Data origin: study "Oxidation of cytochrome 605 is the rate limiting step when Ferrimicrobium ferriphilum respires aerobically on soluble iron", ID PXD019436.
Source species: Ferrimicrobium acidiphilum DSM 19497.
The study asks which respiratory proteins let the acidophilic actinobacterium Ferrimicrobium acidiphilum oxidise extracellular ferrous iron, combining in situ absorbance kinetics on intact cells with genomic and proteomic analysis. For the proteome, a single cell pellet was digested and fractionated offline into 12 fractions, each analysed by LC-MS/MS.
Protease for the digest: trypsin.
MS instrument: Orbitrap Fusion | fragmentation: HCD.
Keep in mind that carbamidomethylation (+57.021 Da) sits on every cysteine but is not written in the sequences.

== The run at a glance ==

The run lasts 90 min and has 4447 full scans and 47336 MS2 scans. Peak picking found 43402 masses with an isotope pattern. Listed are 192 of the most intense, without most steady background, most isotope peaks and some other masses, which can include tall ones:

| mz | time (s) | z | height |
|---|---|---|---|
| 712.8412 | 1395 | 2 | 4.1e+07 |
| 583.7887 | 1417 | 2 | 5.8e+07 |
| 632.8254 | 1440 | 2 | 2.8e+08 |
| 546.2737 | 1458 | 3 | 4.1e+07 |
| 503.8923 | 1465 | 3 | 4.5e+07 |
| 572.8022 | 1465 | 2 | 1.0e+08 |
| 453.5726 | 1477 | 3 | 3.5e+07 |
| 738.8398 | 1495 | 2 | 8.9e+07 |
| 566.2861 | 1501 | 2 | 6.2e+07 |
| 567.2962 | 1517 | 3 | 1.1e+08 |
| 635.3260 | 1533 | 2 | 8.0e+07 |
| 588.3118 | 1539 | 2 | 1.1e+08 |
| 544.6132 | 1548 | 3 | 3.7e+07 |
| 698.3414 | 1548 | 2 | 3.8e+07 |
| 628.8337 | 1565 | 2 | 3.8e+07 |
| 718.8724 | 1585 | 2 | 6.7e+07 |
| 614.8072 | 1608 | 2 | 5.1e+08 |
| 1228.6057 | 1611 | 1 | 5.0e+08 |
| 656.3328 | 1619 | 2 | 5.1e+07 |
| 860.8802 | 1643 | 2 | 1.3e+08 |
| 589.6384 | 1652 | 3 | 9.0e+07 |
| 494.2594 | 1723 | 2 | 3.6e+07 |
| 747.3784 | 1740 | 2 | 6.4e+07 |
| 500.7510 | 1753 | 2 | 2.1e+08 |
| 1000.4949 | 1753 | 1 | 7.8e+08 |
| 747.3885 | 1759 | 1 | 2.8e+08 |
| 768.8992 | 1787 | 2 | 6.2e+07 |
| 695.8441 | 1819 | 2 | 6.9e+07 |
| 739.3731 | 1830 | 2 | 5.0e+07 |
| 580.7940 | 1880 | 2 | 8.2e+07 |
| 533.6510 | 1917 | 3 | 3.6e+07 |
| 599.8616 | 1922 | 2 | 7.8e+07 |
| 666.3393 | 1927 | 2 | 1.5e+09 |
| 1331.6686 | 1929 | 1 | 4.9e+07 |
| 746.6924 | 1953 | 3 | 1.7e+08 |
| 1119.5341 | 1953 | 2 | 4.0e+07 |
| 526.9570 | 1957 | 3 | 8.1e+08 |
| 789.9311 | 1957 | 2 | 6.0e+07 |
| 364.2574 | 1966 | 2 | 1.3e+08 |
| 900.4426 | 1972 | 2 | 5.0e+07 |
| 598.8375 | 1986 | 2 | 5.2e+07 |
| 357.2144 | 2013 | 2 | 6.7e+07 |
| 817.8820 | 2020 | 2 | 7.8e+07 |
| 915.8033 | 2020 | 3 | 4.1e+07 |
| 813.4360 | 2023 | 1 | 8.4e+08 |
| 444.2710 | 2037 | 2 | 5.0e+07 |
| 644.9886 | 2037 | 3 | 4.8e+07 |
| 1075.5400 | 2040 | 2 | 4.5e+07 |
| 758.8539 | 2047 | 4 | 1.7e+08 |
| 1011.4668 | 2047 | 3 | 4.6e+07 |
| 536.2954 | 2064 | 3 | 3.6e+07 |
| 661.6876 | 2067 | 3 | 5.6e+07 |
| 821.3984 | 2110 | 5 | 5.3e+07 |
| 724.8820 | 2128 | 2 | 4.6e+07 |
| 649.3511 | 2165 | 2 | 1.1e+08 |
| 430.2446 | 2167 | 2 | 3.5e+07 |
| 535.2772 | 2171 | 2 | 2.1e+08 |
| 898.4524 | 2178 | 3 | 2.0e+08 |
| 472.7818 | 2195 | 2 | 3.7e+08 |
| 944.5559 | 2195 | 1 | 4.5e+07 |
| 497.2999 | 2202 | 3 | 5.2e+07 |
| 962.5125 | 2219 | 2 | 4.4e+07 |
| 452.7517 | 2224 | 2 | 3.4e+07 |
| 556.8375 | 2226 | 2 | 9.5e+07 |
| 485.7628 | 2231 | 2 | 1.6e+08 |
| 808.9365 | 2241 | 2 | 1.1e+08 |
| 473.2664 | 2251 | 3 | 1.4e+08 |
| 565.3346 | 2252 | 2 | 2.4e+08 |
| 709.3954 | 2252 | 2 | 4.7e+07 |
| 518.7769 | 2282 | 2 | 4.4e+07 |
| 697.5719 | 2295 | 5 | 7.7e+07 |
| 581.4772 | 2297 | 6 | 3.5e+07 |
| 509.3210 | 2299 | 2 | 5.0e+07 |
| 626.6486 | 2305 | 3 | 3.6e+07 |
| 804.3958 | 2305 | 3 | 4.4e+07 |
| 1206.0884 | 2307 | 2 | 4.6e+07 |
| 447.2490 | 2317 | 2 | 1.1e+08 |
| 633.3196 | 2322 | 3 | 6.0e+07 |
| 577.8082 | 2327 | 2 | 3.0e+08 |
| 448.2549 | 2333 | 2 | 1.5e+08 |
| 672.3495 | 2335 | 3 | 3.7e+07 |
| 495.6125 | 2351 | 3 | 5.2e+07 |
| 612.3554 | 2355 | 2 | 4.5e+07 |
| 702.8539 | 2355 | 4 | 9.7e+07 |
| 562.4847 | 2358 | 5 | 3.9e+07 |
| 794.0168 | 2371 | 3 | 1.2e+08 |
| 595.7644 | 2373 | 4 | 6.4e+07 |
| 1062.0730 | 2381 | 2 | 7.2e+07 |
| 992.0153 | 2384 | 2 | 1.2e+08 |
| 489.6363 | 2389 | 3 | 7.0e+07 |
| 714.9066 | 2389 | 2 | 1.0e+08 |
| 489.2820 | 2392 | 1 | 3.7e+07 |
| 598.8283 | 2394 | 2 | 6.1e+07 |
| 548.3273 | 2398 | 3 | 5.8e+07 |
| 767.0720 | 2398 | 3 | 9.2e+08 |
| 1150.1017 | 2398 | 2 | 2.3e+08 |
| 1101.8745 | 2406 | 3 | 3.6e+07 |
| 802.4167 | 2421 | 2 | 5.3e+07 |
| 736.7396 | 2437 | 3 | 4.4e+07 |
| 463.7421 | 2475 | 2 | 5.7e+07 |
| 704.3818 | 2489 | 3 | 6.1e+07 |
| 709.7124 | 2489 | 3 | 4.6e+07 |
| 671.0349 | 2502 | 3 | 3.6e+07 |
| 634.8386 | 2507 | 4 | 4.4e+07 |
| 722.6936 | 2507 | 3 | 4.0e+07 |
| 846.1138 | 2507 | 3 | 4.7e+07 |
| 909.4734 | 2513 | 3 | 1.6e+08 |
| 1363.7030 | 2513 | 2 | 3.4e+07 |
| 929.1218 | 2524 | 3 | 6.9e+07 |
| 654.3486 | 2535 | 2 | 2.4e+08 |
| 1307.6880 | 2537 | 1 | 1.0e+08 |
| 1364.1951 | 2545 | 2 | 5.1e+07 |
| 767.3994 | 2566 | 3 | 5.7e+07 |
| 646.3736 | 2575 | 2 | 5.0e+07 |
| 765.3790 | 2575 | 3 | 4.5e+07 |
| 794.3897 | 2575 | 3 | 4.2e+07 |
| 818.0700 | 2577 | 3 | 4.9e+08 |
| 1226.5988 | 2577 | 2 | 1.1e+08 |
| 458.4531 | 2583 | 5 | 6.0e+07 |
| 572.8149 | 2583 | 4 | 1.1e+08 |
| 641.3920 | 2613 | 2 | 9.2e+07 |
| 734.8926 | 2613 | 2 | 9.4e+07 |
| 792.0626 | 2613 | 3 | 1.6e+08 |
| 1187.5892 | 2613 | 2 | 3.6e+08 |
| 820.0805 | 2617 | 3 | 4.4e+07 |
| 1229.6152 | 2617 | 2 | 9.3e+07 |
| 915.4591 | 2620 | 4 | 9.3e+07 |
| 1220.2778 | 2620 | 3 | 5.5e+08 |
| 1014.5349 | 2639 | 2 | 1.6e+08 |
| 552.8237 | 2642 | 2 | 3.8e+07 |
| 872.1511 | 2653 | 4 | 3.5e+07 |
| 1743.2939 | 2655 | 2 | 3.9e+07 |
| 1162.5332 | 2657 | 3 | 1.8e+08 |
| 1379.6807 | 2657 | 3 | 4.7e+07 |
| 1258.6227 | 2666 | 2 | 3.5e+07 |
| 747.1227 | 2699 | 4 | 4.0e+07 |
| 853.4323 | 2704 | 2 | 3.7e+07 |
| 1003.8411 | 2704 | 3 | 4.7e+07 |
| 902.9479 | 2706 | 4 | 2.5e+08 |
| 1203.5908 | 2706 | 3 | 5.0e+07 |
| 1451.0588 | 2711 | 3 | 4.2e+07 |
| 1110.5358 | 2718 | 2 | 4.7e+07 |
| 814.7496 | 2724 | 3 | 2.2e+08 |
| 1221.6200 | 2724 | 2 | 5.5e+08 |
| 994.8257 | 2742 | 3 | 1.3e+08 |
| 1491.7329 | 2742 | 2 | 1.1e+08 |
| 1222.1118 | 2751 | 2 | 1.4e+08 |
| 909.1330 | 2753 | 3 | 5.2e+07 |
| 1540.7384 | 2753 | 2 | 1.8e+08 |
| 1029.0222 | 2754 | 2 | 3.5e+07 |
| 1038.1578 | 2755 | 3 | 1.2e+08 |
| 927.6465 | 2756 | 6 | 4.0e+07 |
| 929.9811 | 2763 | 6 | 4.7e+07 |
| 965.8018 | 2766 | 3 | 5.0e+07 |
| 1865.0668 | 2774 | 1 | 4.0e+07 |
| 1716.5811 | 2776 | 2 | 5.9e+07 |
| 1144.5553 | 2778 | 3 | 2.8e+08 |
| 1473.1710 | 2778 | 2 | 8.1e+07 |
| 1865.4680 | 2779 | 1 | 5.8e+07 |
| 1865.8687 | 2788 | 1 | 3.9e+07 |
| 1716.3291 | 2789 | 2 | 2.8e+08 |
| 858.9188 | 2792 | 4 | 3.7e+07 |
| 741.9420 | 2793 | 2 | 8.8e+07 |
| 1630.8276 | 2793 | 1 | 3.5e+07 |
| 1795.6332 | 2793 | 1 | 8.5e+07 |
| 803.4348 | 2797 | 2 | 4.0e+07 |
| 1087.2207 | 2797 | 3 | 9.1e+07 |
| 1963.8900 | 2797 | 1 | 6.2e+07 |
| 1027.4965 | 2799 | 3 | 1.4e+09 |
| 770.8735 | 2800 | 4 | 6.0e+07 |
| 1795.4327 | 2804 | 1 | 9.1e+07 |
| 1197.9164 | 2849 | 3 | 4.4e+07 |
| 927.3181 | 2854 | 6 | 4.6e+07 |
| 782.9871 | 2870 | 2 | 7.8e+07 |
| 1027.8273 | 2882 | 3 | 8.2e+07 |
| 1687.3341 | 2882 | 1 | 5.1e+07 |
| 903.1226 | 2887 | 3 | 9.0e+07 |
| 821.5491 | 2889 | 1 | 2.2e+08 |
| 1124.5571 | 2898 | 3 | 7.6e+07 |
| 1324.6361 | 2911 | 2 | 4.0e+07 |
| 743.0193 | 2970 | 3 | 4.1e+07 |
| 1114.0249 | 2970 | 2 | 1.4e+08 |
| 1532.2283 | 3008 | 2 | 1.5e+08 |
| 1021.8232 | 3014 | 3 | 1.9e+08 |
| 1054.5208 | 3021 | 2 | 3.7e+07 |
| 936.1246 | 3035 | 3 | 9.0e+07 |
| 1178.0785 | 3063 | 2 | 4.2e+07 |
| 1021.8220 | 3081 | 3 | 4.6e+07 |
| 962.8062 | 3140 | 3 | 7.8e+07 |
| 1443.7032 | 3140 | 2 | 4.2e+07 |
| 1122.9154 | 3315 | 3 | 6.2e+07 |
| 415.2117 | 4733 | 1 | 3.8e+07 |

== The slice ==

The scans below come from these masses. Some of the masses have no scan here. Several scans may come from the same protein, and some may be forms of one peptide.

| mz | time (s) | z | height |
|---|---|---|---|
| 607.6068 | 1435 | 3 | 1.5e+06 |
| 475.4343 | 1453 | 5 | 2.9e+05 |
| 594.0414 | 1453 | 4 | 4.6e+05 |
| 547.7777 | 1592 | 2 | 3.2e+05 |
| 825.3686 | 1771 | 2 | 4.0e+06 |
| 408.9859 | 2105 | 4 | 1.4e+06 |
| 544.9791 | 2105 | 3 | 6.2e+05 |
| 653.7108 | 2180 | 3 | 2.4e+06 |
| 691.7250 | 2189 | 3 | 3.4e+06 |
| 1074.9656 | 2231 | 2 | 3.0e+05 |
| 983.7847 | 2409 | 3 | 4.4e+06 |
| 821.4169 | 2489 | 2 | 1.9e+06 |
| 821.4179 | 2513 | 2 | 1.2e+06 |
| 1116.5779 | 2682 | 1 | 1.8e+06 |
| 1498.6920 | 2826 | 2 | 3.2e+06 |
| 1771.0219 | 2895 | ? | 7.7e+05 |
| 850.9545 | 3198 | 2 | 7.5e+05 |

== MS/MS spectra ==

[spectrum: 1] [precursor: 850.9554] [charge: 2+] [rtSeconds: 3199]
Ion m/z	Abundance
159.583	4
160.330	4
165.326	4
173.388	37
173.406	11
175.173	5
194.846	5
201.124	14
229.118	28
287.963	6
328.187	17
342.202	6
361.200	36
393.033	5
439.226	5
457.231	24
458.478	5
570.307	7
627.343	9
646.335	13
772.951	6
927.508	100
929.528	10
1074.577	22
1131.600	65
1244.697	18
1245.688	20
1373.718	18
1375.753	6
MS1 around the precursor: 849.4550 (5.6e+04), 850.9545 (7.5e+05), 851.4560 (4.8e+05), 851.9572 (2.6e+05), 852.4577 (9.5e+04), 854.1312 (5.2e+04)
Marked peaks: 361.200 y2 +WR, 646.335 y5 +GLD, 927.508 y8 +PAL, 1074.577 y9 +F, 1131.600 y10 +G, 1244.697 y11 +L, 1373.718 y12 +E, 229.118 b2 +DL, 328.187 b3 +V, 457.231 b4 +E, 570.307 b5 +L, 627.343 b6 +G, 439.226 b4-18, 201.124 a2, 342.202 internal LVE
Possible identities: {"DLVELGFPALGLDWR": 0.99}

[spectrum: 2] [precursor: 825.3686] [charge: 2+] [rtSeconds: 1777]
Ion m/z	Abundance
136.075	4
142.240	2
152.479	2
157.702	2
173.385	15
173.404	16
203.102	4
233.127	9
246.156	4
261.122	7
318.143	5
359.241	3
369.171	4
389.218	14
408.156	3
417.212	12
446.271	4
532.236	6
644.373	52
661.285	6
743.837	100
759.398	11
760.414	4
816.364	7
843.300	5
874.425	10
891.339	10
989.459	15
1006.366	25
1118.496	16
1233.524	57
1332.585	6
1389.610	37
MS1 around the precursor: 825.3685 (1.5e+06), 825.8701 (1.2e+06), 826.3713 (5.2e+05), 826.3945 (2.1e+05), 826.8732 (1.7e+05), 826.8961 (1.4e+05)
Marked peaks: 246.156 y2 +AR, 359.241 y3 +I, 446.271 y4 +S, 644.373 y6 +PT, 759.398 y7 +D, 874.425 y8 +D, 989.459 y9 +D, 1118.496 y10 +E, 1233.524 y11 +D, 1332.585 y12 +V, 1389.610 y13 +G, 743.837 y14^2 +P, 261.122 b2 +YP, 318.143 b3 +G, 417.212 b4 +V, 532.236 b5 +D, 661.285 b6 +E, 891.339 b8 +DD, 1006.366 b9 +D, 233.127 a2, 389.218 a4, 816.364 prec-18^2, 136.075 Y immonium
Possible identities: {"YPGVDEDDDPTSIAR": 0.99}

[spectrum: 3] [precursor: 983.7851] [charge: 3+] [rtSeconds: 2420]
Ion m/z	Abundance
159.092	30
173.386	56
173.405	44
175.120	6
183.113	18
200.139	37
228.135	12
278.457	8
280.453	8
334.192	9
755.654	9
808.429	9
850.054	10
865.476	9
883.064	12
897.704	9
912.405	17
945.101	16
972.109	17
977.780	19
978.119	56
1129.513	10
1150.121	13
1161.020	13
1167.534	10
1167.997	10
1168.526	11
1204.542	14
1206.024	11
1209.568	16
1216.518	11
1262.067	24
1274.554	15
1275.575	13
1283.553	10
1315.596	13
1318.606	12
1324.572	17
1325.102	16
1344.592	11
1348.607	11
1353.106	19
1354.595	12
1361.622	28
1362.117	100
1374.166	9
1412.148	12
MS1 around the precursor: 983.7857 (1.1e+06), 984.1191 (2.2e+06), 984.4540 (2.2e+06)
Marked peaks: nothing assigned
Possible identities: unknown

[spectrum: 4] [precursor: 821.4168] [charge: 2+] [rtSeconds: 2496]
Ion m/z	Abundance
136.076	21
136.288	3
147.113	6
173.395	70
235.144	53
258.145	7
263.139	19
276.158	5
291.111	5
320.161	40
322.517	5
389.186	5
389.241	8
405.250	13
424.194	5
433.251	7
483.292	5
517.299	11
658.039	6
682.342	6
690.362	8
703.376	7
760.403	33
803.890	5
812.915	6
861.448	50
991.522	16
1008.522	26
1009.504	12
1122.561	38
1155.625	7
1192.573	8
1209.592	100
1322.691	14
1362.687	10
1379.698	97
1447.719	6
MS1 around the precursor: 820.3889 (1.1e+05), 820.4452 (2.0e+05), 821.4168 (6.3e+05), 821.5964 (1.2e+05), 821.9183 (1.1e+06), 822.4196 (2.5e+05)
Marked peaks: 147.113 y1 +K, 276.158 y2 +Q[Deamidated], 389.241 y3 +L, 517.299 y4 +Q, 703.376 y5 +W, 760.403 y6 +G, 861.448 y7 +T, 1008.522 y8 +F, 1122.561 y9 +N, 1209.592 y10 +S, 1322.691 y11 +L, 1379.698 y12 +G, 690.362 y12^2, 263.139 b2 +YV, 320.161 b3 +G, 433.251 b4 +L, 258.145 y2-18, 1192.573 y10-17, 1362.687 y12-17, 235.144 a2, 405.250 a4, 812.915 prec-17^2, 136.076 Y immonium
Possible identities: {"YVGLSNFTGWQLQ[Deamidated]K": 0.98}

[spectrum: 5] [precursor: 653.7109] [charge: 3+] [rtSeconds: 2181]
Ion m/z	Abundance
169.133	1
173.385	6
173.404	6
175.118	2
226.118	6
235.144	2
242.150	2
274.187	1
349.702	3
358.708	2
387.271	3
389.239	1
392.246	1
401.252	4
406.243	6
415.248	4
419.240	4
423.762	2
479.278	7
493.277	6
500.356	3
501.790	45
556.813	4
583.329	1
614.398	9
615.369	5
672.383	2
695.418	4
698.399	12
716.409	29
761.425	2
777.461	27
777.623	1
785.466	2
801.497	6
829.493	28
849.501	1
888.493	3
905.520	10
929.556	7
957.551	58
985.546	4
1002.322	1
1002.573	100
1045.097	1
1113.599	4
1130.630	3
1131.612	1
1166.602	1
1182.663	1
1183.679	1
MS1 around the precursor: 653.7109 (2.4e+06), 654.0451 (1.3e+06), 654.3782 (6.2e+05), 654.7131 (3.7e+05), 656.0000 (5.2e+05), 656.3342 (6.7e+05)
Marked peaks: 175.118 y1 +R, 274.187 y2 +V, 387.271 y3 +L, 500.356 y4 +L, 614.398 y5 +N, 777.461 y6 +Y, 389.239 y6^2, 905.520 y7 +Q, 1002.573 y8 +P, 501.790 y8^2, 1130.630 y9 +Q, 419.240 b3 +YVR, 716.409 b6 +PVT, 358.708 b6^2, 829.493 b7 +L, 415.248 b7^2, 957.551 b8 +Q, 479.278 b8^2, 1182.663 b10 +PQ, 888.493 y7-17, 985.546 y8-17, 493.277 y8-17^2, 1113.599 y9-17, 698.399 b6-18, 349.702 b6-18^2, 406.243 b7-18^2, 235.144 a2, 801.497 a7, 929.556 a8, 226.118 internal QP, 242.150 internal LQ
Possible identities: {"YVRPVTLQPQYNLLVR": 0.99}

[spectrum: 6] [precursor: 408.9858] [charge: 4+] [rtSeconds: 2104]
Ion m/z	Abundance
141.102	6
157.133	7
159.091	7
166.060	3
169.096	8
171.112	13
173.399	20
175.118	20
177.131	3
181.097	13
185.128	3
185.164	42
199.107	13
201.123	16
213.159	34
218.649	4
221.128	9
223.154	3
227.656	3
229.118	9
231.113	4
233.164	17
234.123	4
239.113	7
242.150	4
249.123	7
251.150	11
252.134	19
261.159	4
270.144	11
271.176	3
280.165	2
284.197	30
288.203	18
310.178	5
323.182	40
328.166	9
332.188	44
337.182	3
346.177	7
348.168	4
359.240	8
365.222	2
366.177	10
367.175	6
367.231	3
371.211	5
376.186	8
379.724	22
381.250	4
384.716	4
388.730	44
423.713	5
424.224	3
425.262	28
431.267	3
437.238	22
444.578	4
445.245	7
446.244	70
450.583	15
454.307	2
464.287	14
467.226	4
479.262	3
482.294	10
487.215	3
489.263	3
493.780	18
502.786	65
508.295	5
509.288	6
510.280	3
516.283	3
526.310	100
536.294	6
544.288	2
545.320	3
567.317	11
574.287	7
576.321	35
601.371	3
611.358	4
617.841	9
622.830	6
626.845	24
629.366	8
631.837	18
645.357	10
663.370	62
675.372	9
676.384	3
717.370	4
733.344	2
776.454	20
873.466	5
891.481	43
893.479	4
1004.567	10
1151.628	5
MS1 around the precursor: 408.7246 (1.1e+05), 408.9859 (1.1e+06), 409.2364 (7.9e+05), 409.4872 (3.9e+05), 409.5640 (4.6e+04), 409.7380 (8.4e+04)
Marked peaks: 175.118 y1 +R, 288.203 y2 +L, 425.262 y3 +H, 526.310 y4 +T, 663.370 y5 +H, 332.188 y5^2, 776.454 y6 +L, 388.730 y6^2, 891.481 y7 +D, 446.244 y7^2, 1004.567 y8 +I, 502.786 y8^2, 1151.628 y9 +F, 576.321 y9^2, 626.845 y10^2 +T, 675.372 y11^2 +P, 450.583 y11^3, 213.159 b2 +VI, 284.197 b3 +A, 381.250 b4 +P, 482.294 b5 +T, 629.366 b6 +F, 271.176 y2-17, 508.295 y4-18, 509.288 y4-17, 645.357 y5-18, 323.182 y5-18^2, 379.724 y6-18^2, 873.466 y7-18, 437.238 y7-18^2, 493.780 y8-18^2, 567.317 y9-18^2, 617.841 y10-18^2, 464.287 b5-18, 611.358 b6-18, 185.164 a2, 601.371 a6, 141.102 internal AP-28, 157.133 internal IA-28, 169.096 internal AP, 171.112 internal PT-28, 181.097 internal PT-18, 185.128 internal IA, 199.107 internal PT, 201.123 internal ID-28, 221.128 internal TF-28, 223.154 internal LH-28, 229.118 internal ID, 231.113 internal TF-18, 233.164 internal FI-28, 239.113 internal HT, 249.123 internal TF, 251.150 internal LH, 252.134 internal APT-18, 261.159 internal FI, 270.144 internal APT, 328.166 internal PTF-18, 346.177 internal PTF, 366.177 internal DLH, 376.186 internal FID, 467.226 internal DLHT, 479.262 internal IDLH, 574.287 internal PTFID
Possible identities: {"VIAPTFIDLHTHLR": 0.99}

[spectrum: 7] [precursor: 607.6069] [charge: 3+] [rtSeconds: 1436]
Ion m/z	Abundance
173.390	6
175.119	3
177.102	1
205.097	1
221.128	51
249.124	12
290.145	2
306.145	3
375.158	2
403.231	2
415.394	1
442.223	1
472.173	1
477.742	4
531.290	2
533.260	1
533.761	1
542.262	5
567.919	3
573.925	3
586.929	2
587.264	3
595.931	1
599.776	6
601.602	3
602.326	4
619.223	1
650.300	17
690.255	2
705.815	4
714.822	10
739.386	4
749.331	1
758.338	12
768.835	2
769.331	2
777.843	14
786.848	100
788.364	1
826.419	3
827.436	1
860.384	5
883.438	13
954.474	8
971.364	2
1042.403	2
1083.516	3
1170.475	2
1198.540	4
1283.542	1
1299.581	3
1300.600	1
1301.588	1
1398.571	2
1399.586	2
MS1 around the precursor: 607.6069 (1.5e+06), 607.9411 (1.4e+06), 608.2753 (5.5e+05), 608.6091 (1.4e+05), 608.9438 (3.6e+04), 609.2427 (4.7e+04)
Marked peaks: 175.119 y1 +R, 290.145 y2 +D, 403.231 y3 +L, 531.290 y4 +Q, 602.326 y5 +A, 739.386 y6 +H, 826.419 y7 +S, 883.438 y8 +G, 442.223 y8^2, 954.474 y9 +A, 477.742 y9^2, 1083.516 y10 +E, 542.262 y10^2, 1198.540 y11 +D, 599.776 y11^2, 1299.581 y12 +T, 650.300 y12^2, 714.822 y13^2 +E, 758.338 y14^2 +S, 786.848 y15^2 +G, 860.384 y16^2 +F, 573.925 y16^3, 249.124 b2 +TF, 306.145 b3 +G, 533.260 y10-18^2, 705.815 y13-18^2, 749.331 y14-18^2, 777.843 y15-18^2, 221.128 a2, 601.602 prec-18^3, 177.102 internal FG-28, 205.097 internal FG, 533.761 y10-18^2 isotope
Possible identities: {"TFGSETDEAGSHAQLDR": 0.99}

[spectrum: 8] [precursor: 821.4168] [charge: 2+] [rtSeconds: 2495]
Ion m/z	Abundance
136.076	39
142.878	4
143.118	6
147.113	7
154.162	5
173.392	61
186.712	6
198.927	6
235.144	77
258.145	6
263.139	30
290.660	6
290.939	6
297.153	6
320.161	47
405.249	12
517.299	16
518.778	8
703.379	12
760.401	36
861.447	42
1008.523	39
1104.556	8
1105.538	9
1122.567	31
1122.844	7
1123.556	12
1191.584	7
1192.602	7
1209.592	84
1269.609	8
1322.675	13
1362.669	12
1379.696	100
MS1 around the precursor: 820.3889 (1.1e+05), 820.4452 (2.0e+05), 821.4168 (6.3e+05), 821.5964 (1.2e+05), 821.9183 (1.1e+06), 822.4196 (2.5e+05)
The same precursor as scan 4 and at about the same time. The peaks in common include scan 4's y5, y6, y7, y8, y9, y10, y11 and y12.
Marked peaks: 147.113 y1 +K, 517.299 y4 +QLQ[Deamidated], 703.379 y5 +W, 760.401 y6 +G, 861.447 y7 +T, 1008.523 y8 +F, 1122.567 y9 +N, 1209.592 y10 +S, 1322.675 y11 +L, 1379.696 y12 +G, 263.139 b2 +YV, 320.161 b3 +G, 258.145 y2-18, 1104.556 y9-18, 1105.538 y9-17, 1191.584 y10-18, 1362.669 y12-17, 235.144 a2, 136.076 Y immonium
Possible identities: {"YVGLSNFTGWQLQ[Deamidated]K": 0.65, "YVGLSNFTGWQ[Deamidated]LQK": 0.30}
Positional isomers that this scan does not fully resolve.

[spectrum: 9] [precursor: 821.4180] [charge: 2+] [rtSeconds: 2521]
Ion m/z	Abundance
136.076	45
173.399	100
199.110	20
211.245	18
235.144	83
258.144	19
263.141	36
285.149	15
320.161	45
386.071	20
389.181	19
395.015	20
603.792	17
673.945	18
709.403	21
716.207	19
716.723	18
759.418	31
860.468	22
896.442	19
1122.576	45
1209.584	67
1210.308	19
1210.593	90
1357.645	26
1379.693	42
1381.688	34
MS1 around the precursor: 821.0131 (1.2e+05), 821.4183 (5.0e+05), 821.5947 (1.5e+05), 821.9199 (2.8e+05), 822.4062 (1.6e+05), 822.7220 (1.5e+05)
Same precursor as scan 4 and at about the same time. A modification may sit on another residue here, which would move the fragments between the two sites. The peaks in common include scan 4's b2, b3, y9, y10 and y12.
Marked peaks: 759.418 y6, 860.468 y7 +T, 1122.576 y9 +N[Deamidated]F, 1209.584 y10 +S, 1379.693 y12 +GL, 263.141 b2 +YV, 320.161 b3 +G, 258.144 y2-17, 235.144 a2, 136.076 Y immonium, 1210.593 y10 isotope
Possible identities: {"YVGLSN[Deamidated]FTGWQLQK": 0.85, "another sequence or form": 0.15}

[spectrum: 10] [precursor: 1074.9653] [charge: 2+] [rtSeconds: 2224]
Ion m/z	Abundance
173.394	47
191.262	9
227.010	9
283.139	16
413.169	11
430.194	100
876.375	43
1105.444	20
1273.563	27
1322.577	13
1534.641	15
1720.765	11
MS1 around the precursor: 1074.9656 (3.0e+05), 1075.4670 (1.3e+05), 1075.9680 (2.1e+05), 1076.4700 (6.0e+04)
Marked peaks: 430.194 y4, 876.375 y8, 1534.641 y14, 1273.563 b12, 413.169 y4-17, 283.139 internal PGQ
Possible identities: {"LDIASDPDPADYPYGEPGQE": 0.60, "another sequence or form": 0.40}

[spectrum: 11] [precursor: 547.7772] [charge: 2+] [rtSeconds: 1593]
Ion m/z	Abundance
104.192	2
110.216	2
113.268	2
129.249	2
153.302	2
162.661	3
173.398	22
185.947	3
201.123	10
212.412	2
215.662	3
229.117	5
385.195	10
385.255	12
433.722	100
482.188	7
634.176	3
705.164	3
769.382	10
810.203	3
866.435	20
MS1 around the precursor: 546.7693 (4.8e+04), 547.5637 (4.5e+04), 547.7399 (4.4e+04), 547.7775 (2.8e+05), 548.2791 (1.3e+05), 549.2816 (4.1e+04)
Marked peaks: 385.255 y3 +PLR, 769.382 y7, 385.195 y7^2, 866.435 y8 +P, 433.722 y8^2, 229.117 b2 +VE, 201.123 a2, 482.188 internal PPDGD
Possible identities: {"VEPPDGDPLR": 0.90}

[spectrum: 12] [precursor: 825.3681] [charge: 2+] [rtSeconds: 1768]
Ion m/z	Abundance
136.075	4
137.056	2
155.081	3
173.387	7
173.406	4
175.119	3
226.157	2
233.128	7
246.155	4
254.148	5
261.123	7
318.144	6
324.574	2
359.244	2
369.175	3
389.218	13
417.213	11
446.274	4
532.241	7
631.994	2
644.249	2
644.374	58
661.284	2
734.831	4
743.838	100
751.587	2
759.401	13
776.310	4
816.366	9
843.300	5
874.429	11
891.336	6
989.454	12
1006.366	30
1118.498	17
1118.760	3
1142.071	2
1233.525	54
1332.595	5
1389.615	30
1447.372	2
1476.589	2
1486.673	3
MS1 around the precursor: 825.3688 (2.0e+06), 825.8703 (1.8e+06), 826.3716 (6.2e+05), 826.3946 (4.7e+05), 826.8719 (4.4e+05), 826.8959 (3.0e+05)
Same precursor as scan 2 and at about the same time. Recurring here: scan 2's y7, y8, y9, y10, y11, y12, y13 and y14^2.
Marked peaks: 175.119 y1 +R, 246.155 y2 +A, 359.244 y3 +I, 446.274 y4 +S, 644.374 y6 +PT, 759.401 y7 +D, 874.429 y8 +D, 989.454 y9 +D, 1118.498 y10 +E, 1233.525 y11 +D, 1332.595 y12 +V, 1389.615 y13 +G, 1486.673 y14 +P, 743.838 y14^2, 261.123 b2 +YP, 318.144 b3 +G, 417.213 b4 +V, 532.241 b5 +D, 661.284 b6 +E, 776.310 b7 +D, 891.336 b8 +D, 1006.366 b9 +D, 734.831 y14-18^2, 233.128 a2, 389.218 a4, 816.366 prec-18^2, 155.081 internal PG, 254.148 internal PGV, 369.175 internal PGVD, 136.075 Y immonium
Possible identities: {"YPGVDEDDDPTSIAR": 0.99}

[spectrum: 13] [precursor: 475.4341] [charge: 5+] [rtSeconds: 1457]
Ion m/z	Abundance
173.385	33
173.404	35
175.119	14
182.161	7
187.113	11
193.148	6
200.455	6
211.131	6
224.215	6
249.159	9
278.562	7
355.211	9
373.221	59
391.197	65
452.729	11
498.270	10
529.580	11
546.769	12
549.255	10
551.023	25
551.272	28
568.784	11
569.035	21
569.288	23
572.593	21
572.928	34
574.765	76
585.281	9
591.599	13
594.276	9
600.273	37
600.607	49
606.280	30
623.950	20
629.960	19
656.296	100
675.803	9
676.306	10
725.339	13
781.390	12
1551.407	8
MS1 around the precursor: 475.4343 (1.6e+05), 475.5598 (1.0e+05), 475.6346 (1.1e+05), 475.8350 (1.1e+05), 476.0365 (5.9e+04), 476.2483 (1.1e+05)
Marked peaks: 175.119 y1 +R, 373.221 y3 +PT, 187.113 y3^2, 675.803 b11^2, 725.339 b12^2 +V, 529.580 b13^3 +H, 572.593 b14^3 +E, 606.280 b15^3 +T, 629.960 b16^3 +A, 355.211 y3-18, 572.928 b14^3 isotope, 676.306 b11^2 isotope
Possible identities: {"TAYRVERDDDEVHETAIPTR": 0.90}

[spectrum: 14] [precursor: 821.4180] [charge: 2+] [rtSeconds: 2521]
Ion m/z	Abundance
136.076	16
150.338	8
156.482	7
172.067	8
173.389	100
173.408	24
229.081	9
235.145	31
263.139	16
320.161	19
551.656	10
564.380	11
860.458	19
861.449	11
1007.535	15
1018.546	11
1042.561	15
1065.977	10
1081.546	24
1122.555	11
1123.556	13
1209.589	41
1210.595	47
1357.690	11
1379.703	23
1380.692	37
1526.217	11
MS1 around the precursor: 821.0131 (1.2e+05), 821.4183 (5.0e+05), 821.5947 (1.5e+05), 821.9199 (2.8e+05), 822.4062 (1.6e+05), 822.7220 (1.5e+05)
The same precursor as scan 9 and at about the same time. The peaks in common include that scan's b2, b3, y7, y9, y10 and y12.
Marked peaks: 860.458 y7, 1007.535 y8 +F, 1122.555 y9 +N[Deamidated], 1209.589 y10 +S, 1379.703 y12 +GL, 263.139 b2 +YV, 320.161 b3 +G, 235.145 a2, 136.076 Y immonium, 1123.556 y9 isotope, 1210.595 y10 isotope
Possible identities: {"YVGLSN[Deamidated]FTGWQLQK": 0.85, "another sequence or form": 0.15}

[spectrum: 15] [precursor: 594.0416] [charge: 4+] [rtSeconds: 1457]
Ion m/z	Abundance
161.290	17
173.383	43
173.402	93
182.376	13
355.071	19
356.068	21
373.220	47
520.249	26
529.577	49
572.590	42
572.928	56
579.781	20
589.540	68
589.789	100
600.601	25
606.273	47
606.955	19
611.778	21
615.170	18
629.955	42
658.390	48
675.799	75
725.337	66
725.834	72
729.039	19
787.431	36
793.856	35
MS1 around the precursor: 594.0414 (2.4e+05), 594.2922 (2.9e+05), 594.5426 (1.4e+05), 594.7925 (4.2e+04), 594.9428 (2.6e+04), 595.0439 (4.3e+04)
Same neutral mass as scan 13, in a different charge state and at about the same time. The peaks in common include scan 13's b11^2, b12^2, b13^3, b14^3, b15^3, b16^3 and y3.
Marked peaks: 373.220 y3 +PTR, 658.390 y6 +TAI, 787.431 y7 +E, 675.799 b11^2, 725.337 b12^2 +V, 793.856 b13^2 +H, 529.577 b13^3, 572.590 b14^3 +E, 606.273 b15^3 +T, 629.955 b16^3 +A, 589.540 prec-18^4, 589.789 prec-17^4, 572.928 b14^3 isotope, 725.834 b12^2 isotope
Possible identities: {"TAYRVERDDDEVHETAIPTR": 0.90}

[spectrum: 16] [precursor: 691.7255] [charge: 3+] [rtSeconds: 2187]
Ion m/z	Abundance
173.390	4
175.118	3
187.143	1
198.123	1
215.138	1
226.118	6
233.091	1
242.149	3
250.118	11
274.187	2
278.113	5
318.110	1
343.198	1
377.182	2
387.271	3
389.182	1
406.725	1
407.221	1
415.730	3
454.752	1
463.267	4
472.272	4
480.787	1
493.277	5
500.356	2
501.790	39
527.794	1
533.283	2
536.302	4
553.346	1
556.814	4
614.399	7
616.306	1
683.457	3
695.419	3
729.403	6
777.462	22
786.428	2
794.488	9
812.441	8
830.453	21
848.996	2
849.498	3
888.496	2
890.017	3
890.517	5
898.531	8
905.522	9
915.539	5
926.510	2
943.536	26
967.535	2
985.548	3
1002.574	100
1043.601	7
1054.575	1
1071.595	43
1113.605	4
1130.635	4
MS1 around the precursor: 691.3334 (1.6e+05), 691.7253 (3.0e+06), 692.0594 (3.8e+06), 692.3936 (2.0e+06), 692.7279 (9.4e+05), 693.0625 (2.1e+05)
Against scan 5, the neutral mass is about 114.04 Da heavier. The peaks in common include scan 5's y3, y4, y5, y6, y7, y8, y8^2 and y9. Moved by the same mass, divided by the ion's charge: scan 5's b3 to 533.283 (b4 here), b6 to 830.453 (b7 here), b6^2 to 415.730 (b7^2 here), b7 to 943.536 (b8 here), b7^2 to 472.272 (b8^2 here).
Marked peaks: 175.118 y1 +R, 274.187 y2 +V, 387.271 y3 +L, 500.356 y4 +L, 614.399 y5 +N, 777.462 y6 +Y, 905.522 y7 +Q, 1002.574 y8 +P, 501.790 y8^2, 1130.635 y9 +Q, 848.996 y14^2, 898.531 y15^2 +V, 278.113 b2 +NY, 377.182 b3 +V, 533.283 b4 +R, 729.403 b6 +PV, 830.453 b7 +T, 415.730 b7^2, 943.536 b8 +L, 472.272 b8^2, 1071.595 b9 +Q, 536.302 b9^2, 888.496 y7-17, 985.548 y8-17, 493.277 y8-17^2, 1113.605 y9-17, 890.017 y15-17^2, 812.441 b7-18, 406.725 b7-18^2, 407.221 b7-17^2, 926.510 b8-17, 463.267 b8-18^2, 1054.575 b9-17, 250.118 a2, 915.539 a8, 1043.601 a9, 187.143 internal TL-28, 198.123 internal QP-28, 215.138 internal TL, 226.118 internal QP, 242.149 internal LQ, 343.198 internal TLQ, 389.182 internal PQY, 616.306 internal PQYNL, 849.498 y14^2 isotope, 890.517 y15-17^2 isotope
Possible identities: {"NYVRPVTLQPQYNLLVR": 0.99}

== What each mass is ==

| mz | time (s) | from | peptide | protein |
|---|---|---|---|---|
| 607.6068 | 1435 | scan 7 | TFGSETDEAGSHAQLDR | gpr4 |
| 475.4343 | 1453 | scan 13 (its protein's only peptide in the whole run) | TAYRVERDDDEVHETAIPTR | Peptidase family S51 (A0A0D8FXJ7) (rests on one peptide) |
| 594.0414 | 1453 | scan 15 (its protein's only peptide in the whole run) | TAYRVERDDDEVHETAIPTR | Peptidase family S51 (A0A0D8FXJ7) (rests on one peptide) |
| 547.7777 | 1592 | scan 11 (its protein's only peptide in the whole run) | VEPPDGDPLR | bbsF1 (rests on one peptide) |
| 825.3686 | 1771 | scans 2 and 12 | YPGVDEDDDPTSIAR | pyrC |
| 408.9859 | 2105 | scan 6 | VIAPTFIDLHTHLR | pyrC |
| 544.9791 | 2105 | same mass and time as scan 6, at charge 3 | VIAPTFIDLHTHLR | pyrC |
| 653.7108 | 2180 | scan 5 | YVRPVTLQPQYNLLVR | gpr4 |
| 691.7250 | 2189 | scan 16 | NYVRPVTLQPQYNLLVR | gpr4 |
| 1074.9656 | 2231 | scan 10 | LDIASDPDPADYPYGEPGQE (uncertain) | gpr4, if the peptide is right |
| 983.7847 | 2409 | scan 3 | no label | - |
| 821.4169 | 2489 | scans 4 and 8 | YVGLSNFTGWQLQ[Deamidated]K | gpr4 |
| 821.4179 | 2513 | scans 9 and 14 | YVGLSN[Deamidated]FTGWQLQK | gpr4 |
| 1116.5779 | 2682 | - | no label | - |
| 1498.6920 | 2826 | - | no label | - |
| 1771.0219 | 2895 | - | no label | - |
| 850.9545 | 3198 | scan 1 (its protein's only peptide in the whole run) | DLVELGFPALGLDWR | hemE (rests on one peptide) |

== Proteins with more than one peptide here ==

- Scans 2, 6 and 12: 2 peptides of Dihydroorotase (pyrC, A0A0D8FVS4). These scans cover residues 50-78 of its 442 residues.
- Scans 4, 5, 7, 8, 9, 14 and 16: 4 peptides of L-glyceraldehyde 3-phosphate reductase (gpr4, A0A0D8FRD9). These scans cover residues 23-39, 150-163 and 172-188 of its 345 residues. Scan 10 may belong here too.